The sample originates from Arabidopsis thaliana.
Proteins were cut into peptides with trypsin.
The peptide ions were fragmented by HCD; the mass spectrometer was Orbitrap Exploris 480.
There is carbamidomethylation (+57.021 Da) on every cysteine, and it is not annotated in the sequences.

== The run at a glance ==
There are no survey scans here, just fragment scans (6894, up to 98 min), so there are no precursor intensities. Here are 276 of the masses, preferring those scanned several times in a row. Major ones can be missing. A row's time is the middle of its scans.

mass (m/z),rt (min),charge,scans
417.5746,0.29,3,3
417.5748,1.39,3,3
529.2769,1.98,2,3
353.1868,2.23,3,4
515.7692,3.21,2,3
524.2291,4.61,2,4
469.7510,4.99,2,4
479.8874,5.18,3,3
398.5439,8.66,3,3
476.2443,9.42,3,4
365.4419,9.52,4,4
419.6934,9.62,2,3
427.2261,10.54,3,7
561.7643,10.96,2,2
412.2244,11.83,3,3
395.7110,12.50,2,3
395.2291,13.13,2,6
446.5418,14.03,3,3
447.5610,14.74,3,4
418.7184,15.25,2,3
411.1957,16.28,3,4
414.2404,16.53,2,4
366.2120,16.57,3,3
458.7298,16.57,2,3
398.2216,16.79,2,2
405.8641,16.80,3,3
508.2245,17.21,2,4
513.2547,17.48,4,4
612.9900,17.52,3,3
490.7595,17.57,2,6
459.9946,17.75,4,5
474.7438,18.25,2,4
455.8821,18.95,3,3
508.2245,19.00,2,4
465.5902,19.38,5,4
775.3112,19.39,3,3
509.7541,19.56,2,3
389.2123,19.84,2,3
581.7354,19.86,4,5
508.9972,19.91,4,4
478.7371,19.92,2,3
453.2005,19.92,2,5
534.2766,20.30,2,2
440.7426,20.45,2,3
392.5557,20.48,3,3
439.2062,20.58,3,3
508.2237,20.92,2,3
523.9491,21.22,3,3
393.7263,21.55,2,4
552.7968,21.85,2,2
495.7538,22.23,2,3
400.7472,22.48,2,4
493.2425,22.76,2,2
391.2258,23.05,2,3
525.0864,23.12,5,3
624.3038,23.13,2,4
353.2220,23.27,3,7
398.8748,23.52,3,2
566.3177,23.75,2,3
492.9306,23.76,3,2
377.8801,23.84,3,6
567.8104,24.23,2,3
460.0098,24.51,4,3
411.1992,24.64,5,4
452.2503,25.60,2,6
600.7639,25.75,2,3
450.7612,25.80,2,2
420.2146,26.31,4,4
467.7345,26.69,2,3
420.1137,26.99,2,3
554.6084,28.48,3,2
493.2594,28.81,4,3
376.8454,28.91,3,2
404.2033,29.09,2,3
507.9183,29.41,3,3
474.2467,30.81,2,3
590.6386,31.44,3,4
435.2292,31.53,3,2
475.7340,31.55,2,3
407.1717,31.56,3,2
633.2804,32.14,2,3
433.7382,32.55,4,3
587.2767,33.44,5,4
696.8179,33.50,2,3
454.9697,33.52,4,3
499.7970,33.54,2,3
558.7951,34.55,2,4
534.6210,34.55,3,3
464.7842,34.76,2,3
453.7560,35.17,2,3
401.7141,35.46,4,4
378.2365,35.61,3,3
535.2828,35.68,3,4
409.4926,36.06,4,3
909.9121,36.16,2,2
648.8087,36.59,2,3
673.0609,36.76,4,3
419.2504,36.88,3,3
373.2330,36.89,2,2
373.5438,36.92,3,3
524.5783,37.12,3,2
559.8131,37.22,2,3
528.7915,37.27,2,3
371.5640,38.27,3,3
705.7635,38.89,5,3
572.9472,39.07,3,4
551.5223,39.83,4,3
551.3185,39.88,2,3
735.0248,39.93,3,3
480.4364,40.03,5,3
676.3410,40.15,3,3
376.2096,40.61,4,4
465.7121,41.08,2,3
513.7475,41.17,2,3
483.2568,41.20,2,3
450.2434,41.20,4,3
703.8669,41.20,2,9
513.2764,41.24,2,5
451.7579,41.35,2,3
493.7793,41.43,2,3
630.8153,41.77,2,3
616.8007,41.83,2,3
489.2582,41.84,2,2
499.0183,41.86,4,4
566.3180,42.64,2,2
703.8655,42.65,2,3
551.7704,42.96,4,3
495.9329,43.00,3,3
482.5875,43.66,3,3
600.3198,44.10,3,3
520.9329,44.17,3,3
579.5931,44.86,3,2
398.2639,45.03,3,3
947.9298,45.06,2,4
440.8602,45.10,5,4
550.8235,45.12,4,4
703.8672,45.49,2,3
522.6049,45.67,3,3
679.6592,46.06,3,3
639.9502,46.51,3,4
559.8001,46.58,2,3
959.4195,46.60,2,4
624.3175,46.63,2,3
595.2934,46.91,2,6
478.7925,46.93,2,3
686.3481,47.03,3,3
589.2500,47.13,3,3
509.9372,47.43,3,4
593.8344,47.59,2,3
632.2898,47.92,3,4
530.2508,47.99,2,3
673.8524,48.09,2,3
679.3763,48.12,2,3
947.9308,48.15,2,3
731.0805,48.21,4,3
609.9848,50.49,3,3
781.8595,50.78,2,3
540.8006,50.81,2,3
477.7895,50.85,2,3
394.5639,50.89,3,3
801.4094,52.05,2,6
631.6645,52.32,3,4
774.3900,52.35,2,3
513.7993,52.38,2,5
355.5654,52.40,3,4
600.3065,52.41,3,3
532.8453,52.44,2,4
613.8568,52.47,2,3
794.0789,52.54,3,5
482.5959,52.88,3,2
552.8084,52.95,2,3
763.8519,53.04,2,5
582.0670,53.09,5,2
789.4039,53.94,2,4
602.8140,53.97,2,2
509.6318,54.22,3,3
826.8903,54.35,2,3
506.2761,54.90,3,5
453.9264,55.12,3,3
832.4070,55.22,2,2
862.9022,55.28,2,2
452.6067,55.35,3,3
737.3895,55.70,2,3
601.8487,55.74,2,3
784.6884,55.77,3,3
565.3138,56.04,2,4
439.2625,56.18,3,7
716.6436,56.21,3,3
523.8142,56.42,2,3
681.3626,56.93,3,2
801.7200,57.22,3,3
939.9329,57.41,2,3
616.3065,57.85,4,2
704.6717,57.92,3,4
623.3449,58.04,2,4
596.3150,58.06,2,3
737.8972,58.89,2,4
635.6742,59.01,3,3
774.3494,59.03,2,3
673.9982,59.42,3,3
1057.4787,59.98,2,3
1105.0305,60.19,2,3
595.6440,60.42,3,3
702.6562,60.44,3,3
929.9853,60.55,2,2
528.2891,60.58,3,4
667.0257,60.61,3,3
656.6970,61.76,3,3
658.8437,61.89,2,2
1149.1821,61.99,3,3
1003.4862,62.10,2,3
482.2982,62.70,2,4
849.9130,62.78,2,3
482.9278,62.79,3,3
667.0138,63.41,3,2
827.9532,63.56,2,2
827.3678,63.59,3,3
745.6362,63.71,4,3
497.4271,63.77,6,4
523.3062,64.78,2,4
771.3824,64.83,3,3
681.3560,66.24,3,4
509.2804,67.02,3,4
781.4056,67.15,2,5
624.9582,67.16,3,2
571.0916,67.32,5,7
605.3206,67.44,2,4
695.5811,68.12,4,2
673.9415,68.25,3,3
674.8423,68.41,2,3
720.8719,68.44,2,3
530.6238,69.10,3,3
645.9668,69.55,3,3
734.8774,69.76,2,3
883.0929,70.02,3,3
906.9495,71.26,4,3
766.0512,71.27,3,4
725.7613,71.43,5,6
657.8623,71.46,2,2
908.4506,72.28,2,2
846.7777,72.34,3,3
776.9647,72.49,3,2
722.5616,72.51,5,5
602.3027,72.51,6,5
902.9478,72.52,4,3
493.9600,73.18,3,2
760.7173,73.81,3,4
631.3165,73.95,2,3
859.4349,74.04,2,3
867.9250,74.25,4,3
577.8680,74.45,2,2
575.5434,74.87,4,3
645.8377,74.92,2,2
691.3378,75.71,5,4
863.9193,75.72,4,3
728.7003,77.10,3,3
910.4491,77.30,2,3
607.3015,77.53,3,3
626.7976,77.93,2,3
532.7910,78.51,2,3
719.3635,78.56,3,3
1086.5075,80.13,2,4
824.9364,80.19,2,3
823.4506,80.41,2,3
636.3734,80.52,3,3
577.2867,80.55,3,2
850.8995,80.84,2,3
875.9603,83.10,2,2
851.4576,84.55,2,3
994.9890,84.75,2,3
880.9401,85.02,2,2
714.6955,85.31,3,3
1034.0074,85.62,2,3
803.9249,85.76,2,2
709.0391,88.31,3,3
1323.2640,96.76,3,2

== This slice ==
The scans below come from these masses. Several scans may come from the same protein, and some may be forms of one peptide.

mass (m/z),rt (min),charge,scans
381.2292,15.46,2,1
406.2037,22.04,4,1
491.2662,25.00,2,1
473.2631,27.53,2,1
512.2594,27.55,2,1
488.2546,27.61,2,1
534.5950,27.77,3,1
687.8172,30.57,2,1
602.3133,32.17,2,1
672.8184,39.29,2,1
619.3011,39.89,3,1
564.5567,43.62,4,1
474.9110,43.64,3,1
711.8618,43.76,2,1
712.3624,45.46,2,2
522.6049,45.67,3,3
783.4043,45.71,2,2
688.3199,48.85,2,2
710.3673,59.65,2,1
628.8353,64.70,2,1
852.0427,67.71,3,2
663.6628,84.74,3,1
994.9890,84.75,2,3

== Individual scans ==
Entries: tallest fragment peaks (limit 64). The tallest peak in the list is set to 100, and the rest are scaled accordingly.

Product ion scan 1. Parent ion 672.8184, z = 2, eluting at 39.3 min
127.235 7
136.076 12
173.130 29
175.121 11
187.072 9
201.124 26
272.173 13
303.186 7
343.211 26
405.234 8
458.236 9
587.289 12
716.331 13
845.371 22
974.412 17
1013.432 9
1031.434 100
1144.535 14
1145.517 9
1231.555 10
Peptide call: LSIGEEEEDAPR
Posterior probability: 99%
Assignments:
127.235 7 unassigned
136.076 12 unassigned
173.130 29 a2
175.121 11 y1
187.072 9 int GE
201.124 26 b2
272.173 13 y2
303.186 7 unassigned
343.211 26 y3
405.234 8 unassigned
458.236 9 y4
587.289 12 y5
716.331 13 y6
845.371 22 y7
974.412 17 y8
1013.432 9 y9-H2O
1031.434 100 y9
1144.535 14 y10
1145.517 9 unassigned
1231.555 10 y11

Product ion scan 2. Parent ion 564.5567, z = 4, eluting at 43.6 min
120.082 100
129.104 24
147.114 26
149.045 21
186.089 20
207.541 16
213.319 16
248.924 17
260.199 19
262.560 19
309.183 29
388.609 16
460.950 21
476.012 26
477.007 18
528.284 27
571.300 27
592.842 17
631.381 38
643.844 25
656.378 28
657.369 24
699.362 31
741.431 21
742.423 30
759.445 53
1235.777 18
Peptide call: KKGENVLNEEAGQVQTGNVLK
Posterior probability: 90%
Assignments:
120.082 100 unassigned
129.104 24 b2^2
147.114 26 y1
149.045 21 unassigned
186.089 20 int GQ
207.541 16 unassigned
213.319 16 unassigned
248.924 17 unassigned
260.199 19 y2
262.560 19 unassigned
309.183 29 unassigned
388.609 16 unassigned
460.950 21 unassigned
476.012 26 unassigned
477.007 18 unassigned
528.284 27 unassigned
571.300 27 b10^2
592.842 17 unassigned
631.381 38 y6
643.844 25 unassigned
656.378 28 b6
657.369 24 unassigned
699.362 31 b13^2
741.431 21 y7-H2O
742.423 30 y7-NH3
759.445 53 y7
1235.777 18 unassigned

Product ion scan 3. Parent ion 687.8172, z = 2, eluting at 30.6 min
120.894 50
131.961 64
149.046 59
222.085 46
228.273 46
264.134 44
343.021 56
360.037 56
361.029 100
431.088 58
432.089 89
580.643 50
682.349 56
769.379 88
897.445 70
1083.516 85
Peptide call: QYGEQSSSYLGR
Posterior probability: 90%
Assignments:
120.894 50 unassigned
131.961 64 unassigned
149.046 59 unassigned
222.085 46 unassigned
228.273 46 unassigned
264.134 44 a2
343.021 56 unassigned
360.037 56 unassigned
361.029 100 unassigned
431.088 58 unassigned
432.089 89 unassigned
580.643 50 unassigned
682.349 56 y6
769.379 88 y7
897.445 70 y8
1083.516 85 y10

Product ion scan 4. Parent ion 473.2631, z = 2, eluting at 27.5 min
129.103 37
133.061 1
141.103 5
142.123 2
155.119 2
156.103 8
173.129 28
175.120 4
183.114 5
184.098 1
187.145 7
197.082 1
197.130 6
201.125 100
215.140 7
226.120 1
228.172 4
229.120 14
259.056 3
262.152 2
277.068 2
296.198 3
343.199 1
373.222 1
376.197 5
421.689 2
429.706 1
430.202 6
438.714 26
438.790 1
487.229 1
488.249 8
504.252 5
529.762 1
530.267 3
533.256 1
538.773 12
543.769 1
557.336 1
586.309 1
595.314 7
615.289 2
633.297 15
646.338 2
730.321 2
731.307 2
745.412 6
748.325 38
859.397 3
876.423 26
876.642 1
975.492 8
Peptide call: TVVLCPTR
Posterior probability: 98%
Assignments:
129.103 37 unassigned
133.061 1 unassigned
141.103 5 unassigned
142.123 2 unassigned
155.119 2 unassigned
156.103 8 unassigned
173.129 28 a2
175.120 4 y1
183.114 5 b2-H2O
184.098 1 unassigned
187.145 7 unassigned
197.082 1 unassigned
197.130 6 unassigned
201.125 100 b2
215.140 7 unassigned
226.120 1 unassigned
228.172 4 unassigned
229.120 14 unassigned
259.056 3 unassigned
262.152 2 unassigned
277.068 2 unassigned
296.198 3 unassigned
343.199 1 unassigned
373.222 1 y3
376.197 5 unassigned
421.689 2 unassigned
429.706 1 unassigned
430.202 6 unassigned
438.714 26 unassigned
438.790 1 unassigned
487.229 1 unassigned
488.249 8 unassigned
504.252 5 unassigned
529.762 1 unassigned
530.267 3 unassigned
533.256 1 y4
538.773 12 unassigned
543.769 1 unassigned
557.336 1 unassigned
586.309 1 unassigned
595.314 7 unassigned
615.289 2 unassigned
633.297 15 unassigned
646.338 2 y5
730.321 2 unassigned
731.307 2 unassigned
745.412 6 y6
748.325 38 unassigned
859.397 3 unassigned
876.423 26 unassigned
876.642 1 unassigned
975.492 8 unassigned
Likely co-fragmented peptide: DIITVKDEQNSR, charge 3, m/z 473.25; its peaks: b2 = 229.120, y2 = 262.152, y3 = 376.197, y4 = 504.252, y5 = 633.297, y6 = 748.325, y7 = 876.423, y8 = 975.492

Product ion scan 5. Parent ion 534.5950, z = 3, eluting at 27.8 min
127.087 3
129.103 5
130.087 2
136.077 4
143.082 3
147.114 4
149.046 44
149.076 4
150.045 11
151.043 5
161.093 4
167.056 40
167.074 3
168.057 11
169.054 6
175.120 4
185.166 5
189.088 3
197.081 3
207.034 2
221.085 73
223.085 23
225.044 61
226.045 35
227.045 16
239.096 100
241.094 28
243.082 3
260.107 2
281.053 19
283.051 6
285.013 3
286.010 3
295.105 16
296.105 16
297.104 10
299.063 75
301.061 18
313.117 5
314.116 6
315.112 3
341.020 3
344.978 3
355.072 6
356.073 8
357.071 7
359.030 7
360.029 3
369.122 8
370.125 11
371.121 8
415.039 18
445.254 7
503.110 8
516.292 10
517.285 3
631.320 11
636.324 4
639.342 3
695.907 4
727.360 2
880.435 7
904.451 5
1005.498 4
Peptide call: MQSLHTSSVDAGVNR
Posterior probability: 90%
Assignments:
127.087 3 unassigned
129.103 5 unassigned
130.087 2 unassigned
136.077 4 unassigned
143.082 3 unassigned
147.114 4 unassigned
149.046 44 unassigned
149.076 4 unassigned
150.045 11 unassigned
151.043 5 unassigned
161.093 4 unassigned
167.056 40 unassigned
167.074 3 unassigned
168.057 11 unassigned
169.054 6 unassigned
175.120 4 y1
185.166 5 unassigned
189.088 3 unassigned
197.081 3 unassigned
207.034 2 unassigned
221.085 73 unassigned
223.085 23 unassigned
225.044 61 unassigned
226.045 35 unassigned
227.045 16 unassigned
239.096 100 unassigned
241.094 28 unassigned
243.082 3 b2-NH3
260.107 2 b2
281.053 19 unassigned
283.051 6 unassigned
285.013 3 unassigned
286.010 3 unassigned
295.105 16 unassigned
296.105 16 unassigned
297.104 10 unassigned
299.063 75 unassigned
301.061 18 unassigned
313.117 5 unassigned
314.116 6 unassigned
315.112 3 unassigned
341.020 3 unassigned
344.978 3 unassigned
355.072 6 unassigned
356.073 8 unassigned
357.071 7 unassigned
359.030 7 unassigned
360.029 3 unassigned
369.122 8 unassigned
370.125 11 unassigned
371.121 8 unassigned
415.039 18 unassigned
445.254 7 y4
503.110 8 unassigned
516.292 10 y5
517.285 3 unassigned
631.320 11 y6
636.324 4 unassigned
639.342 3 unassigned
695.907 4 unassigned
727.360 2 y14-NH3^2
880.435 7 unassigned
904.451 5 y9
1005.498 4 y10

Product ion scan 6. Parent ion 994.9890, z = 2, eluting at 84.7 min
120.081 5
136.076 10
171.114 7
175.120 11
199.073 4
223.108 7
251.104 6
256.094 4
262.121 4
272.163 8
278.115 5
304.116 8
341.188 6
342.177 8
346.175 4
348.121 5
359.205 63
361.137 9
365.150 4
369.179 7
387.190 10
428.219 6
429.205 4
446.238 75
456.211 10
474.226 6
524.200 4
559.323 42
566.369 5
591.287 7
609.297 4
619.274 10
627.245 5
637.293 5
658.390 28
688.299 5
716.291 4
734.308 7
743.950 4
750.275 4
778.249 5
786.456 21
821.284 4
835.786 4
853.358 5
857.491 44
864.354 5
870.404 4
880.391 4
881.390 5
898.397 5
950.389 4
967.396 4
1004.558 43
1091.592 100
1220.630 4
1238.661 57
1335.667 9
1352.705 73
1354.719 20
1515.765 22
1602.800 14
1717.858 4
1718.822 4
Peptide call: LGTDSYNFSFAQVLSPSR
Posterior probability: 99%
Assignments:
120.081 5 imm F
136.076 10 imm Y
171.114 7 b2
175.120 11 y1
199.073 4 unassigned
223.108 7 int SY-CO
251.104 6 int SY
256.094 4 unassigned
262.121 4 int NF
272.163 8 b3
278.115 5 int YN
304.116 8 int TDS
341.188 6 unassigned
342.177 8 y3-NH3
346.175 4 unassigned
348.121 5 unassigned
359.205 63 y3
361.137 9 int GTDS
365.150 4 int SYN
369.179 7 b4-H2O
387.190 10 b4
428.219 6 unassigned
429.205 4 unassigned
446.238 75 y4
456.211 10 b5-H2O
474.226 6 b5
524.200 4 unassigned
559.323 42 y5
566.369 5 unassigned
591.287 7 unassigned
609.297 4 a6
619.274 10 b6-H2O
627.245 5 unassigned
637.293 5 b6
658.390 28 y6
688.299 5 unassigned
716.291 4 unassigned
734.308 7 b7-NH3
743.950 4 unassigned
750.275 4 unassigned
778.249 5 unassigned
786.456 21 y7
821.284 4 unassigned
835.786 4 unassigned
853.358 5 unassigned
857.491 44 y8
864.354 5 unassigned
870.404 4 a8
880.391 4 b8-H2O
881.390 5 b8-H2O M+1
898.397 5 b8
950.389 4 unassigned
967.396 4 unassigned
1004.558 43 y9
1091.592 100 y10
1220.630 4 unassigned
1238.661 57 y11
1335.667 9 y12-NH3
1352.705 73 y12
1354.719 20 unassigned
1515.765 22 y13
1602.800 14 y14
1717.858 4 unassigned
1718.822 4 unassigned

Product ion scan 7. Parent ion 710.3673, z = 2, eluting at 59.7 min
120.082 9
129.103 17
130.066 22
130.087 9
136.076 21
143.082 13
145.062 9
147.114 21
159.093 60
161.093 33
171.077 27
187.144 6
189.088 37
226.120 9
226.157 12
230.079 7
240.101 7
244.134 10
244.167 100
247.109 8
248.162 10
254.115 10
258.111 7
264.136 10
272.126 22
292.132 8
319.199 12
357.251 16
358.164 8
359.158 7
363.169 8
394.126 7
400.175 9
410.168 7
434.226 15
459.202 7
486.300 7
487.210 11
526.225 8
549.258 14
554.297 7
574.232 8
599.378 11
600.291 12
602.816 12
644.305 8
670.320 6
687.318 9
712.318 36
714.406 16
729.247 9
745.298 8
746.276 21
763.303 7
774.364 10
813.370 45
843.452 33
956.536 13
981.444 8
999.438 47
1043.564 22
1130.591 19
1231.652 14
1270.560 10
Peptide call: TSTSSLEDLEIPK
Posterior probability: 99%
Assignments:
120.082 9 unassigned
129.103 17 y1-H2O
130.066 22 unassigned
130.087 9 y1-NH3
136.076 21 unassigned
143.082 13 unassigned
145.062 9 unassigned
147.114 21 y1
159.093 60 unassigned
161.093 33 a2
171.077 27 b2-H2O
187.144 6 unassigned
189.088 37 b2
226.120 9 unassigned
226.157 12 y2-H2O
230.079 7 unassigned
240.101 7 unassigned
244.134 10 unassigned
244.167 100 y2
247.109 8 unassigned
248.162 10 unassigned
254.115 10 unassigned
258.111 7 unassigned
264.136 10 unassigned
272.126 22 b3-H2O
292.132 8 unassigned
319.199 12 unassigned
357.251 16 y3
358.164 8 int LED
359.158 7 b4-H2O
363.169 8 unassigned
394.126 7 unassigned
400.175 9 unassigned
410.168 7 unassigned
434.226 15 unassigned
459.202 7 unassigned
486.300 7 y4
487.210 11 int EDLE
526.225 8 unassigned
549.258 14 unassigned
554.297 7 unassigned
574.232 8 unassigned
599.378 11 y5
600.291 12 unassigned
602.816 12 unassigned
644.305 8 unassigned
670.320 6 unassigned
687.318 9 unassigned
712.318 36 unassigned
714.406 16 y6
729.247 9 unassigned
745.298 8 unassigned
746.276 21 unassigned
763.303 7 unassigned
774.364 10 unassigned
813.370 45 unassigned
843.452 33 y7
956.536 13 y8
981.444 8 unassigned
999.438 47 unassigned
1043.564 22 y9
1130.591 19 y10
1231.652 14 y11
1270.560 10 unassigned

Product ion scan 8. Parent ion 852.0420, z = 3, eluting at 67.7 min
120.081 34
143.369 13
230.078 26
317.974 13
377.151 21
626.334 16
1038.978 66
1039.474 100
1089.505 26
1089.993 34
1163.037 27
Peptide call: NDFTPEEEEEVRRENQWAFE
Posterior probability: 60%
Assignments:
120.081 34 imm F
143.369 13 unassigned
230.078 26 b2
317.974 13 unassigned
377.151 21 b3
626.334 16 unassigned
1038.978 66 y16^2
1039.474 100 y16^2 M+1
1089.505 26 y17^2
1089.993 34 unassigned
1163.037 27 y18^2

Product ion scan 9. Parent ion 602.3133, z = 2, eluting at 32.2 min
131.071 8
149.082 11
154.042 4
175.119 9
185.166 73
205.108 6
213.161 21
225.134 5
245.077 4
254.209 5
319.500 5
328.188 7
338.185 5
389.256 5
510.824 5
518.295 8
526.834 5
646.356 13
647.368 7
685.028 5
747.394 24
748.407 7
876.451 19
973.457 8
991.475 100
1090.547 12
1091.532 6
Peptide call: LVDETQETLR
Posterior probability: 99%
Assignments:
131.071 8 unassigned
149.082 11 unassigned
154.042 4 unassigned
175.119 9 y1
185.166 73 a2
205.108 6 unassigned
213.161 21 b2
225.134 5 unassigned
245.077 4 int DE
254.209 5 unassigned
319.500 5 unassigned
328.188 7 b3
338.185 5 unassigned
389.256 5 y3
510.824 5 unassigned
518.295 8 y4
526.834 5 unassigned
646.356 13 y5
647.368 7 unassigned
685.028 5 unassigned
747.394 24 y6
748.407 7 unassigned
876.451 19 y7
973.457 8 y8-H2O
991.475 100 y8
1090.547 12 y9
1091.532 6 unassigned

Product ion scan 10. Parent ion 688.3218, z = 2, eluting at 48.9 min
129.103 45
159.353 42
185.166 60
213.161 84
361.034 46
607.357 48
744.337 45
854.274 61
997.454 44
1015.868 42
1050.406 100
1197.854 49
Peptide call: VLLPVDECDCR
Posterior probability: 90%
Assignments:
129.103 45 unassigned
159.353 42 unassigned
185.166 60 a2
213.161 84 b2
361.034 46 unassigned
607.357 48 unassigned
744.337 45 unassigned
854.274 61 y6
997.454 44 unassigned
1015.868 42 unassigned
1050.406 100 y8
1197.854 49 unassigned

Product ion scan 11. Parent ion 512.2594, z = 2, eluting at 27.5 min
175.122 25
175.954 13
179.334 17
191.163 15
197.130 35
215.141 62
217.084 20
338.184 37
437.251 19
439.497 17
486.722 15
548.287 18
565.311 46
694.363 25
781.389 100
Peptide call: ELSEQVYR
Posterior probability: 99%
Assignments:
175.122 25 y1
175.954 13 unassigned
179.334 17 unassigned
191.163 15 unassigned
197.130 35 unassigned
215.141 62 a2
217.084 20 int SE
338.184 37 y2
437.251 19 y3
439.497 17 unassigned
486.722 15 unassigned
548.287 18 y4-NH3
565.311 46 y4
694.363 25 y5
781.389 100 y6

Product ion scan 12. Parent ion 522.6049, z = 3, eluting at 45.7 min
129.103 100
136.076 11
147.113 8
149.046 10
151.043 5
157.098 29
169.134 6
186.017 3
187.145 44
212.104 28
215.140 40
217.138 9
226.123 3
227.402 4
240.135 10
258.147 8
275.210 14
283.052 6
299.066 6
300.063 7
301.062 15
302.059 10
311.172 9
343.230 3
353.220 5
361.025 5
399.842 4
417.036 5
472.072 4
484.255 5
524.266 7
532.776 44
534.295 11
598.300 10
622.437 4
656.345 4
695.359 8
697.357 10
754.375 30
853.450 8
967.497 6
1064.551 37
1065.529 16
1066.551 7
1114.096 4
Peptide call: GVTLMPNVGYGSDKK
Posterior probability: 99%
Assignments:
129.103 100 a2
136.076 11 imm Y
147.113 8 y1
149.046 10 unassigned
151.043 5 unassigned
157.098 29 b2
169.134 6 unassigned
186.017 3 unassigned
187.145 44 int TL-CO
212.104 28 int PN
215.140 40 int TL
217.138 9 unassigned
226.123 3 unassigned
227.402 4 unassigned
240.135 10 b3-H2O
258.147 8 b3
275.210 14 y2
283.052 6 unassigned
299.066 6 unassigned
300.063 7 unassigned
301.062 15 unassigned
302.059 10 unassigned
311.172 9 int PNV
343.230 3 unassigned
353.220 5 b4-H2O
361.025 5 unassigned
399.842 4 unassigned
417.036 5 unassigned
472.072 4 unassigned
484.255 5 y9^2
524.266 7 y10-NH3^2
532.776 44 y10^2
534.295 11 y5
598.300 10 y11^2
622.437 4 unassigned
656.345 4 unassigned
695.359 8 b7-H2O
697.357 10 y6
754.375 30 y7
853.450 8 y8
967.497 6 y9
1064.551 37 y10
1065.529 16 unassigned
1066.551 7 unassigned
1114.096 4 unassigned

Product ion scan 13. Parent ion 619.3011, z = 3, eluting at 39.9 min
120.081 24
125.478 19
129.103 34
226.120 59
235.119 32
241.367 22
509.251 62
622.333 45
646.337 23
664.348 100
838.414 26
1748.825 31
Peptide call: HPSITGAPQETDIGGGYR
Posterior probability: 90%
Assignments:
120.081 24 unassigned
125.478 19 unassigned
129.103 34 unassigned
226.120 59 int PQ
235.119 32 b2
241.367 22 unassigned
509.251 62 y5
622.333 45 y6
646.337 23 b7-H2O
664.348 100 b7
838.414 26 y8
1748.825 31 unassigned

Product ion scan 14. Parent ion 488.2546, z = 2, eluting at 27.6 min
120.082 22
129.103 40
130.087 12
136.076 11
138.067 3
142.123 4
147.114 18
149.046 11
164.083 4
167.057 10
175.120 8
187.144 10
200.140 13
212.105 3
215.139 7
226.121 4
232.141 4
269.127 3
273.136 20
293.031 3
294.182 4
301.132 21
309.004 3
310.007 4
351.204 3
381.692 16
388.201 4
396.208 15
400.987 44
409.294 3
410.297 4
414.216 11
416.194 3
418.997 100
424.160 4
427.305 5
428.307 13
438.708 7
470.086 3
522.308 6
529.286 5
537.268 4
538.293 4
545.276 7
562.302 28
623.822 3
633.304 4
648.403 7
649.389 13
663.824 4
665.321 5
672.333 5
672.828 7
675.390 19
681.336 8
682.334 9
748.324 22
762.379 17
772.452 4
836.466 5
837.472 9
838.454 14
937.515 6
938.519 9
Peptide call: HYLPNGFK
Posterior probability: 99%
Assignments:
120.082 22 imm F
129.103 40 y1-H2O
130.087 12 y1-NH3
136.076 11 imm Y
138.067 3 unassigned
142.123 4 unassigned
147.114 18 y1
149.046 11 unassigned
164.083 4 unassigned
167.057 10 unassigned
175.120 8 unassigned
187.144 10 unassigned
200.140 13 unassigned
212.105 3 unassigned
215.139 7 unassigned
226.121 4 unassigned
232.141 4 unassigned
269.127 3 int PNG
273.136 20 a2
293.031 3 unassigned
294.182 4 y2
301.132 21 b2
309.004 3 unassigned
310.007 4 unassigned
351.204 3 y3
381.692 16 unassigned
388.201 4 unassigned
396.208 15 b3-H2O
400.987 44 unassigned
409.294 3 unassigned
410.297 4 unassigned
414.216 11 b3
416.194 3 int PNGF
418.997 100 unassigned
424.160 4 unassigned
427.305 5 unassigned
428.307 13 unassigned
438.708 7 unassigned
470.086 3 unassigned
522.308 6 unassigned
529.286 5 unassigned
537.268 4 unassigned
538.293 4 unassigned
545.276 7 y5-NH3
562.302 28 y5
623.822 3 unassigned
633.304 4 unassigned
648.403 7 unassigned
649.389 13 unassigned
663.824 4 unassigned
665.321 5 unassigned
672.333 5 unassigned
672.828 7 unassigned
675.390 19 y6
681.336 8 unassigned
682.334 9 b6
748.324 22 unassigned
762.379 17 unassigned
772.452 4 unassigned
836.466 5 unassigned
837.472 9 unassigned
838.454 14 y7
937.515 6 unassigned
938.519 9 unassigned

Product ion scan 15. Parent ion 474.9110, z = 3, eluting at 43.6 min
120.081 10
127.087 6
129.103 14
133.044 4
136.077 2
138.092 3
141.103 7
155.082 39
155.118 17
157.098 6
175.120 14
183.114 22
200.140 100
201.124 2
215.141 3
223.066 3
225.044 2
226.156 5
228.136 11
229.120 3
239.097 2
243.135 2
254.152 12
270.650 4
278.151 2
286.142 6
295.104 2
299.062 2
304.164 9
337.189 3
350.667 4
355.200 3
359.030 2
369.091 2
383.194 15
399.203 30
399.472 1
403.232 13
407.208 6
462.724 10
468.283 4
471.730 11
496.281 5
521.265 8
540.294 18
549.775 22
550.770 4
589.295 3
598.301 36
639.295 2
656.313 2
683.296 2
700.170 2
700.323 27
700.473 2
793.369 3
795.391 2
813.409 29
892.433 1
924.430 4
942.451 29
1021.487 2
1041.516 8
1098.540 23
Peptide call: NLPGVELCHVER
Posterior probability: 99%
Assignments:
120.081 10 unassigned
127.087 6 int PG-CO
129.103 14 int GV-CO
133.044 4 imm C(cam)
136.077 2 unassigned
138.092 3 unassigned
141.103 7 unassigned
155.082 39 int PG
155.118 17 unassigned
157.098 6 int GV
175.120 14 y1
183.114 22 unassigned
200.140 100 a2
201.124 2 int VE-CO
215.141 3 int EL-CO
223.066 3 unassigned
225.044 2 unassigned
226.156 5 unassigned
228.136 11 b2
229.120 3 int VE
239.097 2 unassigned
243.135 2 int EL
254.152 12 int PGV
270.650 4 y4^2
278.151 2 unassigned
286.142 6 int GVE
295.104 2 unassigned
299.062 2 unassigned
304.164 9 y2
337.189 3 unassigned
350.667 4 y5^2
355.200 3 unassigned
359.030 2 unassigned
369.091 2 unassigned
383.194 15 int PGVE
399.203 30 y10^3
399.472 1 unassigned
403.232 13 y3
407.208 6 y6^2
462.724 10 y7-H2O^2
468.283 4 unassigned
471.730 11 y7^2
496.281 5 int PGVEL
521.265 8 y8^2
540.294 18 y4
549.775 22 y9^2
550.770 4 unassigned
589.295 3 y10-H2O^2
598.301 36 y10^2
639.295 2 unassigned
656.313 2 int PGVELC
683.296 2 y5-NH3
700.170 2 unassigned
700.323 27 y5
700.473 2 unassigned
793.369 3 unassigned
795.391 2 y6-H2O
813.409 29 y6
892.433 1 unassigned
924.430 4 unassigned
942.451 29 y7
1021.487 2 unassigned
1041.516 8 y8
1098.540 23 y9

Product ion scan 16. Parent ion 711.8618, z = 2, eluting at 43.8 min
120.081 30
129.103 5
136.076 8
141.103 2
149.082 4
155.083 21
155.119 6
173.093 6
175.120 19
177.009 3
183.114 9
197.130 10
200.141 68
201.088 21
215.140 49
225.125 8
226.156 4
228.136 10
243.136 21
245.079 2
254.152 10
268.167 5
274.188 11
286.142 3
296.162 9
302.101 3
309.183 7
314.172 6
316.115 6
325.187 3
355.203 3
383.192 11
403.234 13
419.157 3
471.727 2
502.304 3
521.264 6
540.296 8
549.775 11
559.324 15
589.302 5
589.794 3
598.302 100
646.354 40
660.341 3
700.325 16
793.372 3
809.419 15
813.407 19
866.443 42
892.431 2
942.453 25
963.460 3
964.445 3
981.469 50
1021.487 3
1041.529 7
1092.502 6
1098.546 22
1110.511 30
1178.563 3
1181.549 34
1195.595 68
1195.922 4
The same neutral mass as scan 15, in a different charge state and at about the same time. Shared peaks include that scan's y6, y7, y7^2, y8, y8^2, y9, y9^2 and y10^2.
Peptide call: NLPGVELCHVER
Posterior probability: 99%
Assignments:
120.081 30 unassigned
129.103 5 unassigned
136.076 8 unassigned
141.103 2 unassigned
149.082 4 unassigned
155.083 21 int PG
155.119 6 unassigned
173.093 6 unassigned
175.120 19 y1
177.009 3 unassigned
183.114 9 unassigned
197.130 10 unassigned
200.141 68 a2
201.088 21 unassigned
215.140 49 unassigned
225.125 8 unassigned
226.156 4 unassigned
228.136 10 b2
243.136 21 unassigned
245.079 2 unassigned
254.152 10 int PGV
268.167 5 int LPG
274.188 11 unassigned
286.142 3 int GVE
296.162 9 unassigned
302.101 3 unassigned
309.183 7 unassigned
314.172 6 unassigned
316.115 6 unassigned
325.187 3 b3
355.203 3 unassigned
383.192 11 int PGVE
403.234 13 y3
419.157 3 unassigned
471.727 2 y7^2
502.304 3 unassigned
521.264 6 y8^2
540.296 8 y4
549.775 11 y9^2
559.324 15 unassigned
589.302 5 y10-H2O^2
589.794 3 y10-NH3^2
598.302 100 y10^2
646.354 40 unassigned
660.341 3 unassigned
700.325 16 y5
793.372 3 unassigned
809.419 15 unassigned
813.407 19 y6
866.443 42 unassigned
892.431 2 unassigned
942.453 25 y7
963.460 3 unassigned
964.445 3 unassigned
981.469 50 unassigned
1021.487 3 unassigned
1041.529 7 y8
1092.502 6 unassigned
1098.546 22 y9
1110.511 30 unassigned
1178.563 3 y10-NH3
1181.549 34 unassigned
1195.595 68 y10
1195.922 4 unassigned
Likely co-fragmented peptide: ELAEDGYSGVEVR, charge 2, m/z 712.34; its peaks: b2 = 243.136, y2 = 274.188, b3 = 314.172, y4 = 502.304, y5 = 559.324, y6 = 646.354, y7 = 809.419, y8 = 866.443, y9 = 981.469, y10 = 1110.511, y11 = 1181.549

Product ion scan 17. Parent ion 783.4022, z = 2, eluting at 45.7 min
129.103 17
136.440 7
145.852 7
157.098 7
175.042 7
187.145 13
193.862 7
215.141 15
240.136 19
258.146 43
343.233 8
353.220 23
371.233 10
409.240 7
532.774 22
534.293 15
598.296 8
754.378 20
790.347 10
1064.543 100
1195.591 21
Same neutral mass as scan 12, at another charge and at about the same time. Shared peaks include that scan's b2, b3, y5, y7, y10, y10^2 and y11^2.
Peptide call: GVTLMPNVGYGSDKK
Posterior probability: 90%
Assignments:
129.103 17 a2
136.440 7 unassigned
145.852 7 unassigned
157.098 7 b2
175.042 7 unassigned
187.145 13 int TL-CO
193.862 7 unassigned
215.141 15 int TL
240.136 19 b3-H2O
258.146 43 b3
343.233 8 a4
353.220 23 b4-H2O
371.233 10 b4
409.240 7 unassigned
532.774 22 y10^2
534.293 15 y5
598.296 8 y11^2
754.378 20 y7
790.347 10 unassigned
1064.543 100 y10
1195.591 21 y11

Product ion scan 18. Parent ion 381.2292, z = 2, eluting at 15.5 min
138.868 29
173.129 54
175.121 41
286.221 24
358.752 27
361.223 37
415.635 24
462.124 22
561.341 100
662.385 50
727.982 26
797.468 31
Peptide call: VTSLVSR
Posterior probability: 98%
Assignments:
138.868 29 unassigned
173.129 54 a2
175.121 41 y1
286.221 24 unassigned
358.752 27 unassigned
361.223 37 y3
415.635 24 unassigned
462.124 22 unassigned
561.341 100 y5
662.385 50 y6
727.982 26 unassigned
797.468 31 unassigned

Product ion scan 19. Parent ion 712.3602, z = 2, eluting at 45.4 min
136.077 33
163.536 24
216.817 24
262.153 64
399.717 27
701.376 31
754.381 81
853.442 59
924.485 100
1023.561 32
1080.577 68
Peptide call: AGNTGVAVTLYDSR
Posterior probability: 90%
Assignments:
136.077 33 imm Y
163.536 24 unassigned
216.817 24 unassigned
262.153 64 y2
399.717 27 unassigned
701.376 31 unassigned
754.381 81 y6
853.442 59 y7
924.485 100 y8
1023.561 32 y9
1080.577 68 y10

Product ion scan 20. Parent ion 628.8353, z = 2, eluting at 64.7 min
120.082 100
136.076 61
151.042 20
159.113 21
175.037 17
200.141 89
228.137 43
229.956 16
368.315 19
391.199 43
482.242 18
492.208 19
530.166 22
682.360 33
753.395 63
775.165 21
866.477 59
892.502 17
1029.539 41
Peptide call: NLYLASLSYGR
Posterior probability: 99%
Assignments:
120.082 100 unassigned
136.076 61 imm Y
151.042 20 unassigned
159.113 21 unassigned
175.037 17 unassigned
200.141 89 a2
228.137 43 b2
229.956 16 unassigned
368.315 19 unassigned
391.199 43 b3
482.242 18 y4
492.208 19 unassigned
530.166 22 unassigned
682.360 33 y6
753.395 63 y7
775.165 21 unassigned
866.477 59 y8
892.502 17 unassigned
1029.539 41 y9

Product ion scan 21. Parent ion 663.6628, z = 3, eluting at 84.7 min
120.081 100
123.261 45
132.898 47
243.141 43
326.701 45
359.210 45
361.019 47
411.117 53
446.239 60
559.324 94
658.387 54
Same neutral mass as scan 6, in a different charge state and at about the same time. Shared peaks include that scan's y3, y4, y5 and y6.
Peptide call: LGTDSYNFSFAQVLSPSR
Posterior probability: 60%
Assignments:
120.081 100 imm F
123.261 45 unassigned
132.898 47 unassigned
243.141 43 unassigned
326.701 45 unassigned
359.210 45 y3
361.019 47 unassigned
411.117 53 unassigned
446.239 60 y4
559.324 94 y5
658.387 54 y6

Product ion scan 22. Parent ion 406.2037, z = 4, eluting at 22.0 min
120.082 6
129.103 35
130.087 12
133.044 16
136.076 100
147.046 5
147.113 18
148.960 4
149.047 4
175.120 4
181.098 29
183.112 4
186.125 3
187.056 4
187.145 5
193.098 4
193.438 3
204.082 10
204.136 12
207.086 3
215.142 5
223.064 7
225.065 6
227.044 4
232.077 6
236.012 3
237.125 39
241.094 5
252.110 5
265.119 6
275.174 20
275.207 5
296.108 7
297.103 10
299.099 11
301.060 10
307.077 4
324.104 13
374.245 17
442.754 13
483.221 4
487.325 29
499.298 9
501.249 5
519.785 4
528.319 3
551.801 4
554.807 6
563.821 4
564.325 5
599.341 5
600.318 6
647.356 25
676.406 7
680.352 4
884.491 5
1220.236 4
Peptide call: TYCAEIAHNVSTKK
Posterior probability: 99%
Assignments:
120.082 6 unassigned
129.103 35 y1-H2O
130.087 12 y1-NH3
133.044 16 imm C(cam)
136.076 100 imm Y
147.046 5 unassigned
147.113 18 y1
148.960 4 unassigned
149.047 4 unassigned
175.120 4 unassigned
181.098 29 unassigned
183.112 4 unassigned
186.125 3 unassigned
187.056 4 unassigned
187.145 5 unassigned
193.098 4 unassigned
193.438 3 unassigned
204.082 10 unassigned
204.136 12 unassigned
207.086 3 unassigned
215.142 5 unassigned
223.064 7 unassigned
225.065 6 unassigned
227.044 4 unassigned
232.077 6 unassigned
236.012 3 unassigned
237.125 39 a2
241.094 5 unassigned
252.110 5 unassigned
265.119 6 b2
275.174 20 unassigned
275.207 5 y2
296.108 7 unassigned
297.103 10 unassigned
299.099 11 unassigned
301.060 10 unassigned
307.077 4 unassigned
324.104 13 unassigned
374.245 17 unassigned
442.754 13 y8^2
483.221 4 unassigned
487.325 29 unassigned
499.298 9 y9^2
501.249 5 unassigned
519.785 4 unassigned
528.319 3 unassigned
551.801 4 unassigned
554.807 6 y10-H2O^2
563.821 4 y10^2
564.325 5 unassigned
599.341 5 y11^2
600.318 6 unassigned
647.356 25 unassigned
676.406 7 y6
680.352 4 unassigned
884.491 5 y8
1220.236 4 unassigned

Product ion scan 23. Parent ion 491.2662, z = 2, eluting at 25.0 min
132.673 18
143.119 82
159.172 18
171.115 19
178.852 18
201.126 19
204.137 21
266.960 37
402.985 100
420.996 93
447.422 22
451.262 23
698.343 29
Peptide call: AVITTYEGK
Posterior probability: 90%
Assignments:
132.673 18 unassigned
143.119 82 a2
159.172 18 unassigned
171.115 19 b2
178.852 18 unassigned
201.126 19 unassigned
204.137 21 y2
266.960 37 unassigned
402.985 100 unassigned
420.996 93 unassigned
447.422 22 unassigned
451.262 23 unassigned
698.343 29 y6

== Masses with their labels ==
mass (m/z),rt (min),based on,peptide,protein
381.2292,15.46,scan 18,VTSLVSR,RH39
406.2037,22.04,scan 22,TYCAEIAHNVSTKK,RPL32A
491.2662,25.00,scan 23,AVITTYEGK,WRKY33 (or a close relative)
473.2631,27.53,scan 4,TVVLCPTR,RH39
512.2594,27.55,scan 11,ELSEQVYR,RH39
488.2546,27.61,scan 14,HYLPNGFK,RPL32A (or a close relative)
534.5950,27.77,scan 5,MQSLHTSSVDAGVNR,RSA1
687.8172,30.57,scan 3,QYGEQSSSYLGR,RSA1
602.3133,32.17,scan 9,LVDETQETLR,non-specific serine/threonine protein kinase (A0A7G2EPX0)
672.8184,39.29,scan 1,LSIGEEEEDAPR,non-specific serine/threonine protein kinase (A0A7G2EPX0)
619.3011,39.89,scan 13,HPSITGAPQETDIGGGYR,RSA1
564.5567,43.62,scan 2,KKGENVLNEEAGQVQTGNVLK,FKBP53
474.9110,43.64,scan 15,NLPGVELCHVER,RPL4D (or a close relative)
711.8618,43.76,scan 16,NLPGVELCHVER,RPL4D (or a close relative)
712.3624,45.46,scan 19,AGNTGVAVTLYDSR,RH7
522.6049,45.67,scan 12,GVTLMPNVGYGSDKK,RPL32A (or a close relative)
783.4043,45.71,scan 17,GVTLMPNVGYGSDKK,RPL32A (or a close relative)
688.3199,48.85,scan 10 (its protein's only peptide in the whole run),VLLPVDECDCR,OBE4 (rests on one peptide)
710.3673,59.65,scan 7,TSTSSLEDLEIPK,WRKY33
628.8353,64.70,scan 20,NLYLASLSYGR,non-specific serine/threonine protein kinase (A0A7G2EPX0)
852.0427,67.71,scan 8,NDFTPEEEEEVRRENQWAFE (uncertain),"SKP1A (or a close relative), if the peptide is right"
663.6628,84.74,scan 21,LGTDSYNFSFAQVLSPSR (uncertain),"CAS, if the peptide is right"
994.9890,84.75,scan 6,LGTDSYNFSFAQVLSPSR,CAS

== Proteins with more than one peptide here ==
- Scans 1, 9 and 20: 3 peptides of non-specific serine/threonine protein kinase (AT9943_LOCUS10940, A0A7G2EPX0). These scans cover residues 616-627, 837-846 and 862-872 of its 875 residues.
- Scans 3, 5 and 13: 3 peptides of Protein SHORT ROOT IN SALT MEDIUM 1 (RSA1, F4IS91). These scans cover residues 53-70, 160-171 and 211-225 of its 1340 residues.
- Scans 4, 11 and 18: 3 peptides of DEAD-box ATP-dependent RNA helicase 39 (RH39, Q56X76). These scans cover residues 192-207 and 471-477 of its 621 residues.
- Scans 7 and 23: 2 peptides of Probable WRKY transcription factor 33 (WRKY33, Q8S8P5). These scans cover residues 30-42 and 407-415 of its 519 residues. 1 of the peptides could also come from a close relative.
- Scans 12, 14, 17 and 22: 3 peptides of Large ribosomal subunit protein eL32z (RPL32A, P49211). These scans cover residues 49-63, 66-73 and 92-105 of its 133 residues. 2 of the peptides could also come from a close relative.